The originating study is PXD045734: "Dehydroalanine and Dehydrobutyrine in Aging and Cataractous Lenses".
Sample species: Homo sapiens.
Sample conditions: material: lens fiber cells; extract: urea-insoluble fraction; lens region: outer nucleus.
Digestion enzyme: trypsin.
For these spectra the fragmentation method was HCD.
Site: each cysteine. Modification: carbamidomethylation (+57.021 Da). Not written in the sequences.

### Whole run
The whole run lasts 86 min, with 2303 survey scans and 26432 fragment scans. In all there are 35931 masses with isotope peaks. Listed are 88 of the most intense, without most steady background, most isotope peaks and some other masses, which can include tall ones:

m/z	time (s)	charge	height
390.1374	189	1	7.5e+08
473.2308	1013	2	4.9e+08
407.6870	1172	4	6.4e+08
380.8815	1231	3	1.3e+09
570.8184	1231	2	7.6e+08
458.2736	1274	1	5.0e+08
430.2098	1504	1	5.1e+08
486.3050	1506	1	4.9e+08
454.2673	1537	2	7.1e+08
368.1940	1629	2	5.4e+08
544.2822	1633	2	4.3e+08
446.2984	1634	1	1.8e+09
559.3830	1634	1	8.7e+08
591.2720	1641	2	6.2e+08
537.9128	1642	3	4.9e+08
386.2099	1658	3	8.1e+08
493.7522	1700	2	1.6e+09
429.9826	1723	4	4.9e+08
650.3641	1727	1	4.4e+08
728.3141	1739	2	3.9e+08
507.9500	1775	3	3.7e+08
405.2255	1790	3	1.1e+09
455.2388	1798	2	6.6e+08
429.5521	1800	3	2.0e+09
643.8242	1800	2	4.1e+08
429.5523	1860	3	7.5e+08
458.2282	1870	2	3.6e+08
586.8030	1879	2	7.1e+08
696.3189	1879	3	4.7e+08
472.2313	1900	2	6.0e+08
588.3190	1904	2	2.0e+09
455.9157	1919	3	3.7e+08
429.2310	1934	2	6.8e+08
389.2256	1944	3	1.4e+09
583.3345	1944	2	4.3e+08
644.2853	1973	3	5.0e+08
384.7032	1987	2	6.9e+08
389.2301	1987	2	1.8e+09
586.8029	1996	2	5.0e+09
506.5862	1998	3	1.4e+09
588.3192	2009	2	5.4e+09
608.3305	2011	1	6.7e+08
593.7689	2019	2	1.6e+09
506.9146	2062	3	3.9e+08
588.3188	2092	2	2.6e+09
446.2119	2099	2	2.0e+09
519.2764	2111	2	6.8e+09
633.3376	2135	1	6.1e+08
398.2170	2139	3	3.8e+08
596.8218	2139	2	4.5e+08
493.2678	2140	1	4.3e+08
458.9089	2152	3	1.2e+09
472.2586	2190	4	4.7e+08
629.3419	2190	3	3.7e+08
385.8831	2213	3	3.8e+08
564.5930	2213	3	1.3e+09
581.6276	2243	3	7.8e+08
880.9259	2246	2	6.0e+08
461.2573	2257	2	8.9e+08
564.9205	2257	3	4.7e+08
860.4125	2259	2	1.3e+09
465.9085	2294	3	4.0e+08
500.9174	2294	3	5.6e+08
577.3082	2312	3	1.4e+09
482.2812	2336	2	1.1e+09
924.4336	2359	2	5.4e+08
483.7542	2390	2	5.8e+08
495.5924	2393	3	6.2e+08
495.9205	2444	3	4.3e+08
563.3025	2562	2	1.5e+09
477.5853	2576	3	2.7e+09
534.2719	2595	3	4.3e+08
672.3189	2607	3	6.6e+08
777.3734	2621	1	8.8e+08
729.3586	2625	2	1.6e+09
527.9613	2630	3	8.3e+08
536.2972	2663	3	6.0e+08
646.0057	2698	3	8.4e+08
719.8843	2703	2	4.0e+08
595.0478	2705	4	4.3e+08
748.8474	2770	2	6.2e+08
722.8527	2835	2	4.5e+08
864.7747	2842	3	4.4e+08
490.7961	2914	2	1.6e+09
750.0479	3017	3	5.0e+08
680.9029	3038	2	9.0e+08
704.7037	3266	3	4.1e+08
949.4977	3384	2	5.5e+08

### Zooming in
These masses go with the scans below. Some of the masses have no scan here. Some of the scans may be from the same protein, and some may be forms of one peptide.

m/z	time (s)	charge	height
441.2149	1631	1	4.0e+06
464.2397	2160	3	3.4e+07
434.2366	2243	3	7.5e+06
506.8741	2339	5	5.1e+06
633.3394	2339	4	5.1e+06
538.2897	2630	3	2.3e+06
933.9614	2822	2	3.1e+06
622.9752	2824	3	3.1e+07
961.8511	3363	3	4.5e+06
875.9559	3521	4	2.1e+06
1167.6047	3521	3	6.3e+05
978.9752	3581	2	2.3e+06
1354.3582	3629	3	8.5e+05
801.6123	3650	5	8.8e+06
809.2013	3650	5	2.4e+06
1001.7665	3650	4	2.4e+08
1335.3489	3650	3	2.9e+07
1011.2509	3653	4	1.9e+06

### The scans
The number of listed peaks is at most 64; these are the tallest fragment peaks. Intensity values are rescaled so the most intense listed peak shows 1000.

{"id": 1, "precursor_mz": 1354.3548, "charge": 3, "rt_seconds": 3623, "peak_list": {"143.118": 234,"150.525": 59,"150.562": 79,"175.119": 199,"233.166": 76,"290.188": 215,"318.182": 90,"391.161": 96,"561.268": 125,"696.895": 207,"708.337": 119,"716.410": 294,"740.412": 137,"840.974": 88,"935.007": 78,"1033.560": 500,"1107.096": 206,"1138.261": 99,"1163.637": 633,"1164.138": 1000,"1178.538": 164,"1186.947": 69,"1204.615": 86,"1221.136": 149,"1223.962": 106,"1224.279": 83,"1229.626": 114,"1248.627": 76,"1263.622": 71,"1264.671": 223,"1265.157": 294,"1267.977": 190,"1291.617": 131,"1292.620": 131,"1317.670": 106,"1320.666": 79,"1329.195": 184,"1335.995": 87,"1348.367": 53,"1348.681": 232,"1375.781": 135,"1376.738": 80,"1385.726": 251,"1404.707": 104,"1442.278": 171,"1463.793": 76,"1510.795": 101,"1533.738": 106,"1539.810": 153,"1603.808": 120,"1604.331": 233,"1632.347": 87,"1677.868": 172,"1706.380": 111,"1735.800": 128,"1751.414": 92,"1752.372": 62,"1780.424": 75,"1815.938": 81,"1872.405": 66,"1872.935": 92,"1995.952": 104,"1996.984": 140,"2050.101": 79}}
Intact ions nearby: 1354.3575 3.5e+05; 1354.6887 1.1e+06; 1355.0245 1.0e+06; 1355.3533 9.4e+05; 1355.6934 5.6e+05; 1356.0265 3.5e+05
Peak assignments: nothing assigned
Potential peptides: no confident match

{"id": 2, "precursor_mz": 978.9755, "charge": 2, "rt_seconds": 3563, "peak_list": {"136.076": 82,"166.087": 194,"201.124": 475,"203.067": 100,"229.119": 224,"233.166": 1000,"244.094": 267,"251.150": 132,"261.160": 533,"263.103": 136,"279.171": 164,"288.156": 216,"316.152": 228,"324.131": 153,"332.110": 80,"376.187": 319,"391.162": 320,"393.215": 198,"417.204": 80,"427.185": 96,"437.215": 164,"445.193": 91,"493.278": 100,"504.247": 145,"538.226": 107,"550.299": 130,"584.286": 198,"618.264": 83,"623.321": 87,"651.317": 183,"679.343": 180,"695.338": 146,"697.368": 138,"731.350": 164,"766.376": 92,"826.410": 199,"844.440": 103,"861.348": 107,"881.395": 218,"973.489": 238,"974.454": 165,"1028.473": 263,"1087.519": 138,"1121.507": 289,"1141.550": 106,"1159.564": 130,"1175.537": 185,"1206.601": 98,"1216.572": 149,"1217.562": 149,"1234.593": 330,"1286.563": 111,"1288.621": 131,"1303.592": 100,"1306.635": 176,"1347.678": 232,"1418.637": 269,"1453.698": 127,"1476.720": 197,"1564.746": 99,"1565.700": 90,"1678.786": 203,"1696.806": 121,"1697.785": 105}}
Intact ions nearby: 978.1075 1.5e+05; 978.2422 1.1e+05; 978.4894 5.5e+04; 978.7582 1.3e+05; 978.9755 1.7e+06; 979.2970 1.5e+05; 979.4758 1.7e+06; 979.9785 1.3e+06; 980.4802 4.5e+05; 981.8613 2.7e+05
Peak assignments:
166.087,y1 +F
279.171,y2 +L
1159.564,y10
1306.635,y11 +F
1453.698,y12 +F
261.160,b2 +LF
376.187,b3 +D
504.247,b4 +Q
651.317,b5 +F
1121.507,b9
1234.593,b10 +L
1347.678,b11 +L
1476.720,b12 +E
1678.786,b14 +SD
1141.550,y10-H2O
1288.621,y11-H2O
1564.746,y13-NH3
1216.572,b10-H2O
1217.562,b10-NH3
233.166,a2
623.321,a5
1206.601,a10
201.124,DL-CO internal
203.067,SD internal
229.119,DL internal
244.094,DQ internal
251.150,HL internal
263.103,FD internal
316.152,SDL internal
324.131,GEH internal
332.110,ESD internal
391.162,FDQ internal
437.215,GEHL internal
445.193,LESD internal
493.278,EHLL internal
Potential peptides:
* LFDQFFGEHLLESDLF [99%]
From: Alpha-crystallin B chain (CRYAB, P02511)

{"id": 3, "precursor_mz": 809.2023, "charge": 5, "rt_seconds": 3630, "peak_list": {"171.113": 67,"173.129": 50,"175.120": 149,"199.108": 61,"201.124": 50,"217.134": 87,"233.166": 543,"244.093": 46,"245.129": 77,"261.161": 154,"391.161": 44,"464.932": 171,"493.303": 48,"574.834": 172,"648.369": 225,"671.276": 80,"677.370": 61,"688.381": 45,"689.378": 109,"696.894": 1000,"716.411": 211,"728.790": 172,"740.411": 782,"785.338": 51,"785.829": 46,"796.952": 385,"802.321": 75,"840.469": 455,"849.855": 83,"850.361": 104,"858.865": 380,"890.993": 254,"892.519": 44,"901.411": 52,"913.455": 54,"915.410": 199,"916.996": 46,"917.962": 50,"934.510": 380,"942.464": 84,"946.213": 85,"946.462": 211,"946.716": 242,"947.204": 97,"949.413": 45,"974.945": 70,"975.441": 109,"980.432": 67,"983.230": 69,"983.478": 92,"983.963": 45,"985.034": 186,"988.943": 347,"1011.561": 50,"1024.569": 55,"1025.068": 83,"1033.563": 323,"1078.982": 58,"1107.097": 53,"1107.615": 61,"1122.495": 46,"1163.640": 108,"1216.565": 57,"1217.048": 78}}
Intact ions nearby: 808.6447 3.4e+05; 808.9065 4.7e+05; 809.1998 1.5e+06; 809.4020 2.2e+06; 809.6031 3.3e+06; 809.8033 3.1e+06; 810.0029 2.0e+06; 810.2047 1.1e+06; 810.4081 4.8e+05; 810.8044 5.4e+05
Peak assignments:
175.120,y1 +R
716.411,y6
493.303,y8++ +LR
574.834,y9++ +Y
648.369,y10++ +F
696.894,y11++ +P
464.932,y11+++
740.411,y12++ +S
796.952,y13++ +L
840.469,y14++ +S
890.993,y15++ +T
934.510,y16++ +S
985.034,y17++ +T
1033.563,y18++ +P
689.378,y18+++
1107.097,y19++ +F
1163.640,y20++ +L
261.161,b2 +LF
858.865,b14++
915.410,b15++ +L
988.943,b16++ +F
688.381,y11-NH3++
849.855,b14-H2O++
850.361,b14-NH3++
980.432,b16-NH3++
1078.982,b18-H2O++
1122.495,b19-H2O++
1217.048,b21-NH3++
233.166,a2
171.113,PT-CO internal
173.129,SL-CO internal
199.108,PT internal
201.124,SL internal
217.134,FP-CO internal
244.093,DQ internal
245.129,FP internal
391.161,FDQ internal
Potential peptides:
* LFDQFFGEHLLESDLFPTSTSLSPFYLRPPSFLR and a calcium ion in place of two protons (+37.947 Da), position not fixed by the fragments [40%]
From: Alpha-crystallin B chain (CRYAB, P02511), if the peptide is right

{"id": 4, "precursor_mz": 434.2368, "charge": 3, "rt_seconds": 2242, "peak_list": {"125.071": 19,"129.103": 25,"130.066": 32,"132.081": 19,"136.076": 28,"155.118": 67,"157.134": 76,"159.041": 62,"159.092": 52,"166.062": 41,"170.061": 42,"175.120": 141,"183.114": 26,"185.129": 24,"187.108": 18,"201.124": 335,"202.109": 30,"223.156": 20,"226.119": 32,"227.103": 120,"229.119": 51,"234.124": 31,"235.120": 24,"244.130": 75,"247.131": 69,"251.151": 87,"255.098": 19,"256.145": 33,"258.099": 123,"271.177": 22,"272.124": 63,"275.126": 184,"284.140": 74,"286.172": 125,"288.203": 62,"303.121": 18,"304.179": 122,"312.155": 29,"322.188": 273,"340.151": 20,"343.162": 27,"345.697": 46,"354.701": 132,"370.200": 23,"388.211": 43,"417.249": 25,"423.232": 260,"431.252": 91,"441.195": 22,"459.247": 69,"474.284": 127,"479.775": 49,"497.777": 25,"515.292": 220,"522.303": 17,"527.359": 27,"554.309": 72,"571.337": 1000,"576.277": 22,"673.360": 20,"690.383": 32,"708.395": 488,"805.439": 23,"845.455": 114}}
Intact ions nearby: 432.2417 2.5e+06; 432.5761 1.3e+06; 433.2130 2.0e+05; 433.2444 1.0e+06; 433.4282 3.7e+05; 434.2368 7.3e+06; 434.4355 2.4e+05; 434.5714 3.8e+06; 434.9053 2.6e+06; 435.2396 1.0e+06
Peak assignments:
175.120,y1 +R
288.203,y2 +I
474.284,y3 +W
571.337,y4 +P
286.172,y4++
708.395,y5 +H
354.701,y5++
845.455,y6 +H
423.232,y6++
479.775,y7++ +I
515.292,y8++ +A
159.041,b1 +[Carbamyl]-D
272.124,b2 +I
343.162,b3 +A
271.177,y2-NH3
554.309,y4-NH3
244.130,a2
157.134,IA-CO internal
185.129,IA internal
223.156,IH-CO internal
235.120,HP internal
247.131,HH-CO internal
251.151,IH internal
256.145,PW-CO internal
275.126,HH internal
284.140,PW internal
322.188,AIH internal
388.211,IHH internal
459.247,AIHH internal
159.092,imm. W
Potential peptides:
* [Carbamyl]-DIAIHHPWIR [90%]
From: Alpha-crystallin B chain (CRYAB, P02511)

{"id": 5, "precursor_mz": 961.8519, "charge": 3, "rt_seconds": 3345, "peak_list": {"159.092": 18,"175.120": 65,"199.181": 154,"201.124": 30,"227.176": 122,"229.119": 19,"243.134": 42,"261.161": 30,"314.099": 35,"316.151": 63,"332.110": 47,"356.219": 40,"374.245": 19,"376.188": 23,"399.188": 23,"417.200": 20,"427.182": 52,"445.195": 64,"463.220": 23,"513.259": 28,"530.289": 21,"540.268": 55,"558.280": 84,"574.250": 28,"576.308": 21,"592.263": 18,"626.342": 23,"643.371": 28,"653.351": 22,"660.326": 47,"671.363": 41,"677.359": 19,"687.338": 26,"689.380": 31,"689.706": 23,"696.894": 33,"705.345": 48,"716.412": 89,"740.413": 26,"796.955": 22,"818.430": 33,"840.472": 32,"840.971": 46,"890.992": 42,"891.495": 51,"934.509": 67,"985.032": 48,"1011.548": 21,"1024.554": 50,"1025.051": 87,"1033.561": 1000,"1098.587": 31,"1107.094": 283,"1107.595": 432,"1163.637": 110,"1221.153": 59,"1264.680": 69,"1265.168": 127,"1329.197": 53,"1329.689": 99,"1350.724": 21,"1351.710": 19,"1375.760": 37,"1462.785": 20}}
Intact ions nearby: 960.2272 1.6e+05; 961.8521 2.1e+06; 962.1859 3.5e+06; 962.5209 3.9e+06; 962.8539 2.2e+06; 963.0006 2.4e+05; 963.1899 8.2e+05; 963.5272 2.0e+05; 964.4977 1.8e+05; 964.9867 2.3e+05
Peak assignments:
175.120,y1 +R
716.412,y6
696.894,y11++
740.413,y12++ +S
796.955,y13++ +L
840.472,y14++ +S
890.992,y15++ +T
934.509,y16++ +S
985.032,y17++ +T
1033.561,y18++ +P
1107.094,y19++ +F
1163.637,y20++ +L
1221.153,y21++ +D
1329.197,y23++ +ES
227.176,b2 +LL
356.219,b3 +E
558.280,b5 +SD
671.363,b6 +L
818.430,b7 +F
1375.760,y11-NH3
1462.785,y12-NH3
1024.554,y18-H2O++
1025.051,y18-NH3++
1098.587,y19-NH3++
540.268,b5-H2O
653.351,b6-H2O
199.181,a2
643.371,a6
201.124,SL internal
229.119,DL internal
243.134,LE internal
261.161,LF internal
314.099,ESD-H2O internal
316.151,SDL internal
332.110,ESD internal
376.188,DLF internal
445.195,LESD internal
463.220,SDLF internal
840.971,y14++ isotope
891.495,y15++ isotope
1107.595,y19++ isotope
1329.689,y23++ isotope
Potential peptides:
* LLESDLFPTSTSLSPFYLRPPSFLR [99%]
From: Alpha-crystallin B chain (CRYAB, P02511)

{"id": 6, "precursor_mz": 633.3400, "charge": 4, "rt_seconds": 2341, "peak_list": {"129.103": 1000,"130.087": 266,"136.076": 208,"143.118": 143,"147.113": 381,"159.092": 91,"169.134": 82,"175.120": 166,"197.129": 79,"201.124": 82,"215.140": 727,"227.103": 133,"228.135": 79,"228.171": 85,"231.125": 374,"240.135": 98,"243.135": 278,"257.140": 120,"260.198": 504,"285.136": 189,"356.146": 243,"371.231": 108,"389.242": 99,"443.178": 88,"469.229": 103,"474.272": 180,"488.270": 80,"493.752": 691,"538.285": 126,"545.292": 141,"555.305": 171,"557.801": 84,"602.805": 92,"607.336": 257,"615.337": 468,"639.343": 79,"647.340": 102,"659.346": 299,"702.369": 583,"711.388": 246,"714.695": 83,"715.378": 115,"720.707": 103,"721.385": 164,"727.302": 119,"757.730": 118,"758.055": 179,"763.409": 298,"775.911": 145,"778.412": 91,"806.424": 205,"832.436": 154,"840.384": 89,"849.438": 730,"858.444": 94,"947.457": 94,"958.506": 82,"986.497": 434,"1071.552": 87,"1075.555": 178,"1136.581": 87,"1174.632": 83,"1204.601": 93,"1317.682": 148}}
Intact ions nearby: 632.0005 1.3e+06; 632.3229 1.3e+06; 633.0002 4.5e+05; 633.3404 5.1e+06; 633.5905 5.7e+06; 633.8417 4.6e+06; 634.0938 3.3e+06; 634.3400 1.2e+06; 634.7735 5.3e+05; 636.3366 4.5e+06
Peak assignments:
147.113,y1 +K
260.198,y2 +L
389.242,y3 +E
615.337,y5 +PE
702.369,y6 +S
849.438,y7 +F
986.497,y8 +H
493.752,y8++
557.801,y9++ +K
607.336,y10++ +V
721.385,y12++ +LD
778.412,y13++ +N
720.707,y18+++
763.409,y19+++ +K
806.424,y20+++ +E
243.135,b2 +LE
371.231,b3 +K
488.270,b8++
545.292,b9++ +N
1317.682,b11 +LD
659.346,b11++
958.506,b16++
639.343,b16+++
1071.552,b18++ +PE
129.103,y1-H2O
130.087,y1-NH3
469.229,b4-NH3
858.444,b7-H2O
215.140,a2
227.103,PE internal
228.135,NL internal
228.171,VK internal
257.140,HF-CO internal
285.136,HF internal
356.146,PEE internal
443.178,SPEE internal
Potential peptides:
* LEKDRFSVNLDVKHFSPEELK [98%]
From: Alpha-crystallin B chain (CRYAB, P02511)

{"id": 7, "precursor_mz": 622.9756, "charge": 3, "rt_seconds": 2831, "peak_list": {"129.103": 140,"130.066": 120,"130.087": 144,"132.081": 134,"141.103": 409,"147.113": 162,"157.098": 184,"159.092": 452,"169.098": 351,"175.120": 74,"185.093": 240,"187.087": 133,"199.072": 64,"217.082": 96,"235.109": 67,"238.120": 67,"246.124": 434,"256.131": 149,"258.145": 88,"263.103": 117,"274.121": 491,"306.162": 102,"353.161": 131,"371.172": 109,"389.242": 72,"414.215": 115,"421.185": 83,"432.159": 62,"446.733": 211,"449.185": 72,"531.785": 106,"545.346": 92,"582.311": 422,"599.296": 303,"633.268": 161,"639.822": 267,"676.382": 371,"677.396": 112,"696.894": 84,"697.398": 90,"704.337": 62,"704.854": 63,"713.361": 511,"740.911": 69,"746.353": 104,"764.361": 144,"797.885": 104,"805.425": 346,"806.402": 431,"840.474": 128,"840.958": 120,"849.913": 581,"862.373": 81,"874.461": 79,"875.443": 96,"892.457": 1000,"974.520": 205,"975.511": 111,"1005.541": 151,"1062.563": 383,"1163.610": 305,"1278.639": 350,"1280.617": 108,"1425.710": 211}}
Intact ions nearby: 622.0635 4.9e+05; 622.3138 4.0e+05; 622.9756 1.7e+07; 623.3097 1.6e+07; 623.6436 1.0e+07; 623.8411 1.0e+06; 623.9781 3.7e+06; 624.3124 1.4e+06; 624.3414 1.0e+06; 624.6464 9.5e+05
Peak assignments:
147.113,y1 +K
389.242,y3 +LE
545.346,y4 +R
676.382,y5 +M
805.425,y6 +E
892.457,y7 +S
446.733,y7++
1005.541,y8 +L
1062.563,y9 +G
531.785,y9++
1163.610,y10 +T
582.311,y10++
1278.639,y11 +D
639.822,y11++
1425.710,y12 +F
713.361,y12++
806.402,y13++ +W
849.913,y14++ +S
599.296,y15+++ +P
169.098,b2 +AP
256.131,b3 +S
862.373,b8
129.103,y1-H2O
130.087,y1-NH3
258.145,y2-H2O
797.885,y13-NH3++
238.120,b3-H2O
141.103,a2
157.098,PS-CO internal
185.093,PS internal
199.072,DT-H2O internal
217.082,DT internal
235.109,FD-CO internal
246.124,SW-CO internal
263.103,FD internal
274.121,SW internal
353.161,PSW-H2O internal
371.172,PSW internal
449.185,WFD internal
633.268,PSWFD internal
159.092,imm. W
Potential peptides:
* APSWFDTGLSEMRLEK [99%]
From: Alpha-crystallin B chain (CRYAB, P02511)

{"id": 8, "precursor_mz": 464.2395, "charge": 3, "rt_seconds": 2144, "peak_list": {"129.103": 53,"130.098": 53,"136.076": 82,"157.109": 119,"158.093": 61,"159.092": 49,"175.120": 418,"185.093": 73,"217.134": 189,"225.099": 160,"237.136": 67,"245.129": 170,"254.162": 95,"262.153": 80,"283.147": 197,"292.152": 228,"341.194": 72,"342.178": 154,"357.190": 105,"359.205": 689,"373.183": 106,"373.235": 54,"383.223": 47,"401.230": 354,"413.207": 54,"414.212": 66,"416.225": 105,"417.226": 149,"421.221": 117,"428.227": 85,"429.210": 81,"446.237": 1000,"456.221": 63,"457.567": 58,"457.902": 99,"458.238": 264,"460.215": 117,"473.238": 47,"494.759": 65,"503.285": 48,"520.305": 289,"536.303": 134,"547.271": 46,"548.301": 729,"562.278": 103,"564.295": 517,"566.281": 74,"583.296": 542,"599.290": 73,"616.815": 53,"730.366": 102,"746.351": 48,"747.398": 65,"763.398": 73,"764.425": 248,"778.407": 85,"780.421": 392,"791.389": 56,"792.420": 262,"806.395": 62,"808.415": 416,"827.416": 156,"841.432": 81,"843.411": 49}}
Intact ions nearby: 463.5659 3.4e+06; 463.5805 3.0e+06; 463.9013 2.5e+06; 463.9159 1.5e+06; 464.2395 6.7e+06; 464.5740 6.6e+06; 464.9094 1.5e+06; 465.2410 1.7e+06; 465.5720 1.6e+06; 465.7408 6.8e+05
Peak assignments:
175.120,y1 +R
262.153,y2 +S
359.205,y3 +P
446.237,y4 +S
583.296,y5 +H
292.152,y5++
730.366,y6 +F
827.416,y7 +P
414.212,y7++
417.226,b3 +RP[Oxidation]F
564.295,b4 +F
808.415,b6 +PF
473.238,b7++ +H
157.109,y1-H2O
158.093,y1-NH3
341.194,y3-H2O
342.178,y3-NH3
428.227,y4-H2O
429.210,y4-NH3
283.147,y5-H2O++
547.271,b4-NH3
791.389,b6-NH3
536.303,a4
780.421,a6
458.238,precursor-H2O+++
185.093,SP internal
217.134,FP-CO internal
225.099,HS internal
245.129,FP internal
Potential peptides:
* RP[Oxidation]FFPFHSPSR [35%]
* RPFFP[Oxidation]FHSPSR [5%]
The fragments leave the site open.
From: Alpha-crystallin B chain (CRYAB, P02511), if the peptide is right

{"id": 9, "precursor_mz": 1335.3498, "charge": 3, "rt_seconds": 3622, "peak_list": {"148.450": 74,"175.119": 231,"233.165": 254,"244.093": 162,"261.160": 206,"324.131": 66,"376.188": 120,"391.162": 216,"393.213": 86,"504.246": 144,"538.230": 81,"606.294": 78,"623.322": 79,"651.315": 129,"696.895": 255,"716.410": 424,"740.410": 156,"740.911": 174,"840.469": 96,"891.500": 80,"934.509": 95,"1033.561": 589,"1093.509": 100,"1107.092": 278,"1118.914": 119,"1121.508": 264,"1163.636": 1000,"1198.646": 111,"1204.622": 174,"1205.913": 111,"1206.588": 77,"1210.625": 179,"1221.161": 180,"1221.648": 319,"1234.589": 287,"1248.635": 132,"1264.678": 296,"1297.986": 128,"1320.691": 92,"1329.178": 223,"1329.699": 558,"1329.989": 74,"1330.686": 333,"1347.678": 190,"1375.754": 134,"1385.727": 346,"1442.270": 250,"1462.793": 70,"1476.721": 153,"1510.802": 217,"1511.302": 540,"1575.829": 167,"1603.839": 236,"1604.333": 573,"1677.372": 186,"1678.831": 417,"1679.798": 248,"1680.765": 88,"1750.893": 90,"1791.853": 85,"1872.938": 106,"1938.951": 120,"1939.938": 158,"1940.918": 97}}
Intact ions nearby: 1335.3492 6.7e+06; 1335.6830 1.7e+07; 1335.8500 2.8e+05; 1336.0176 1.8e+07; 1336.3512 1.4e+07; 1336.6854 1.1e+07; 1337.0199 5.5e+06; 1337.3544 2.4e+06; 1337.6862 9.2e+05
Against scan 5, this peptide measures about 1120.49 Da heavier. The peaks in common include scan 5's y12++, y14++, y16++, y18++, y19++, y20++, y21++ and y23++. Shifted by that mass: scan 5's b2 to 1347.678 (b11 here), b3 to 1476.721 (b12 here), b6 to 1791.853 (b15 here).
Peak assignments:
175.119,y1 +R
716.410,y6
696.895,y11++
740.410,y12++ +S
840.469,y14++ +SL
934.509,y16++ +ST
1033.561,y18++ +PT
1107.092,y19++ +F
1163.636,y20++ +L
1221.161,y21++ +D
1329.178,y23++ +ES
1385.727,y24++ +L
1442.270,y25++ +L
1510.802,y26++ +H
1603.839,y28++ +GE
1677.372,y29++ +F
1750.893,y30++ +F
1248.635,y32+++ +DQ
261.160,b2 +LF
376.188,b3 +D
504.246,b4 +Q
651.315,b5 +F
1121.508,b9
1234.589,b10 +L
1347.678,b11 +L
1476.721,b12 +E
1791.853,b15 +SDL
1375.754,y11-NH3
1462.793,y12-NH3
233.165,a2
623.322,a5
1093.509,a9
244.093,DQ internal
324.131,GEH internal
391.162,FDQ internal
538.230,FDQF internal
740.911,y12++ isotope
1511.302,y26++ isotope
1604.333,y28++ isotope
Potential peptides:
* LFDQFFGEHLLESDLFPTSTSLSPFYLRPPSFLR [99%]
From: Alpha-crystallin B chain (CRYAB, P02511)

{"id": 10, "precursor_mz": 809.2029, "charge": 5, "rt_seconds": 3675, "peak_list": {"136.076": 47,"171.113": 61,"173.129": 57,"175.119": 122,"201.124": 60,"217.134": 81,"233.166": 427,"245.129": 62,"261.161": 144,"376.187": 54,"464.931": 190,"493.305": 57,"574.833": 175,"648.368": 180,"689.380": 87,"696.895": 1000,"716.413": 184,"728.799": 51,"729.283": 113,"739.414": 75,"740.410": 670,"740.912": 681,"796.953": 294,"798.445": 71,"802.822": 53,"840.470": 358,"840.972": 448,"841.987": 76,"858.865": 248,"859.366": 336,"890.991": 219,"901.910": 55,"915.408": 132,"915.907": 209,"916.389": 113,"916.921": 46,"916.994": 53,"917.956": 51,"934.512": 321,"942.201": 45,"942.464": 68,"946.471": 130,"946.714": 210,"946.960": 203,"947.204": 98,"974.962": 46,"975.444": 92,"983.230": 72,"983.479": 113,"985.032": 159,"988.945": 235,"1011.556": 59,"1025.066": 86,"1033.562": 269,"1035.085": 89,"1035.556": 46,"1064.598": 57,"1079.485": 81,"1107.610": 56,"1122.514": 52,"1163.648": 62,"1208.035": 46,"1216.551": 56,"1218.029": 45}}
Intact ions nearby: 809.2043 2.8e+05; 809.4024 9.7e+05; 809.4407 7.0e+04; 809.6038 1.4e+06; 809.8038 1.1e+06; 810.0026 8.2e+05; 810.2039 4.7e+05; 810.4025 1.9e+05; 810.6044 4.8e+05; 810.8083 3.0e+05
Relative to scan 9, the neutral mass is about 37.95 Da heavier. Shared peaks include scan 9's y1, y6, y11++, y12++, y14++, y16++, y18++ and y20++.
Peak assignments:
175.119,y1 +R
716.413,y6
493.305,y8++ +LR
574.833,y9++ +Y
648.368,y10++ +F
696.895,y11++ +P
464.931,y11+++
740.410,y12++ +S
796.953,y13++ +L
840.470,y14++ +S
890.991,y15++ +T
934.512,y16++ +S
985.032,y17++ +T
1033.562,y18++ +P
689.380,y18+++
1163.648,y20++ +LF
261.161,b2 +LF
376.187,b3 +D
858.865,b14++
915.408,b15++ +L
988.945,b16++ +F
1079.485,b18-NH3++
1122.514,b19-H2O++
1216.551,b21-H2O++
233.166,a2
173.129,SL-CO internal
201.124,SL internal
217.134,FP-CO internal
245.129,FP internal
136.076,imm. Y
740.912,y12++ isotope
840.972,y14++ isotope
859.366,b14++ isotope
915.907,b15++ isotope
Potential peptides:
* LFDQFFGEHLLESDLFPTSTSLSPFYLRPPSFLR with a calcium ion in place of two protons (+37.947 Da); the site is not settled [90%]
From: Alpha-crystallin B chain (CRYAB, P02511)

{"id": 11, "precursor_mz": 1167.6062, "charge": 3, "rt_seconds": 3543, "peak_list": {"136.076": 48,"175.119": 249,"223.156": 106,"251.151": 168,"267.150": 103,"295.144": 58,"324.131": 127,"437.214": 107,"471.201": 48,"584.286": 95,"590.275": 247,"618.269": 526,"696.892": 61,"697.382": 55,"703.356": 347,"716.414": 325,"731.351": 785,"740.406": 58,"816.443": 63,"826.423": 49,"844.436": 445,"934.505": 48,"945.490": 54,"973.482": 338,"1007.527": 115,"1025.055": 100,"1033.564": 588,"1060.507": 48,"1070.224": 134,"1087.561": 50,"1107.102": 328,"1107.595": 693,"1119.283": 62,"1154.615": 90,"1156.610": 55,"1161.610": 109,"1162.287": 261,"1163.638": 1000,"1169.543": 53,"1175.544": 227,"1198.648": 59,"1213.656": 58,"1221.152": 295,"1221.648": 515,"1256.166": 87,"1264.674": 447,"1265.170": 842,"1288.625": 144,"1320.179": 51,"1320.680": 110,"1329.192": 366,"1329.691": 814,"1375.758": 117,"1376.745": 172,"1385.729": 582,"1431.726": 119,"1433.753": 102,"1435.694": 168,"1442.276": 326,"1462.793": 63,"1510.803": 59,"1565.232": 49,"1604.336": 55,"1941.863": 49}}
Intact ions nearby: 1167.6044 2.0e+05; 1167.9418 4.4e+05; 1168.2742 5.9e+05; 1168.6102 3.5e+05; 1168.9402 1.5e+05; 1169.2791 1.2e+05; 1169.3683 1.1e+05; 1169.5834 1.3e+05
Against scan 9, this peptide measures about 503.23 Da lighter. Recurring here: scan 9's y18++, y19++, y20++, y21++, y23++, y24++, y25++ and y26++. Shifted by that mass: that scan's b9 to 618.269 (b5 here), b10 to 731.351 (b6 here), b11 to 844.436 (b7 here), b12 to 973.482 (b8 here), b15 to 1288.625 (b11 here).
Peak assignments:
175.119,y1 +R
716.414,y6
696.892,y11++
740.406,y12++ +S
934.505,y16++
1033.564,y18++ +PT
1107.102,y19++ +F
1163.638,y20++ +L
1221.152,y21++ +D
1264.674,y22++ +S
1329.192,y23++ +E
1385.729,y24++ +L
1442.276,y25++ +L
1510.803,y26++ +H
295.144,b2 +FF
618.269,b5 +GEH
731.351,b6 +L
844.436,b7 +L
973.482,b8 +E
1060.507,b9 +S
1175.544,b10 +D
1288.625,b11 +L
1435.694,b12 +F
1375.758,y11-NH3
1462.793,y12-NH3
1025.055,y18-NH3++
1256.166,y22-NH3++
1320.179,y23-H2O++
1320.680,y23-NH3++
1433.753,y25-NH3++
826.423,b7-H2O
267.150,a2
590.275,a5
703.356,a6
816.443,a7
945.490,a8
1161.610,precursor-H2O+++
223.156,HL-CO internal
251.151,HL internal
324.131,GEH internal
437.214,GEHL internal
471.201,FGEH internal
136.076,imm. Y
1107.595,y19++ isotope
1221.648,y21++ isotope
1265.170,y22++ isotope
1329.691,y23++ isotope
Potential peptides:
* FFGEHLLESDLFPTSTSLSPFYLRPPSFLR [99%]
From: Alpha-crystallin B chain (CRYAB, P02511)

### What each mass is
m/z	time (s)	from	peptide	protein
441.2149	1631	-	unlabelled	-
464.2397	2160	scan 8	RP[Oxidation]FFPFHSPSR (only a guess)	CRYAB, if the peptide is right
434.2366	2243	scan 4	[Carbamyl]-DIAIHHPWIR	CRYAB
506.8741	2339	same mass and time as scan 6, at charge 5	LEKDRFSVNLDVKHFSPEELK	CRYAB
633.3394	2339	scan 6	LEKDRFSVNLDVKHFSPEELK	CRYAB
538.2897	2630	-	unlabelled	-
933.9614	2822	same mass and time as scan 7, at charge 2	APSWFDTGLSEMRLEK	CRYAB
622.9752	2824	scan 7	APSWFDTGLSEMRLEK	CRYAB
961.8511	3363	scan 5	LLESDLFPTSTSLSPFYLRPPSFLR	CRYAB
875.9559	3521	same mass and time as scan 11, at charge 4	FFGEHLLESDLFPTSTSLSPFYLRPPSFLR	CRYAB
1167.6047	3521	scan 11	FFGEHLLESDLFPTSTSLSPFYLRPPSFLR	CRYAB
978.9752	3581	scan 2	LFDQFFGEHLLESDLF	CRYAB
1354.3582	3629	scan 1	unlabelled	-
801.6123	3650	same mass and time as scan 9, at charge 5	LFDQFFGEHLLESDLFPTSTSLSPFYLRPPSFLR	CRYAB
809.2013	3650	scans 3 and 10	LFDQFFGEHLLESDLFPTSTSLSPFYLRPPSFLR with a calcium ion in place of two protons (+37.947 Da) (unlocalised)	CRYAB
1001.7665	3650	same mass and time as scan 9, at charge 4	LFDQFFGEHLLESDLFPTSTSLSPFYLRPPSFLR	CRYAB
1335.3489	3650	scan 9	LFDQFFGEHLLESDLFPTSTSLSPFYLRPPSFLR	CRYAB
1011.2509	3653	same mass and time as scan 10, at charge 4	LFDQFFGEHLLESDLFPTSTSLSPFYLRPPSFLR with a calcium ion in place of two protons (+37.947 Da) (unlocalised)	CRYAB

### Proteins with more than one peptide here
- Scans 2, 4, 5, 6, 7, 9, 10 and 11: 7 peptides of Alpha-crystallin B chain (CRYAB, P02511). These scans cover residues 2-11 and 23-90 of its 175 residues. Scans 3 and 8 may belong here too.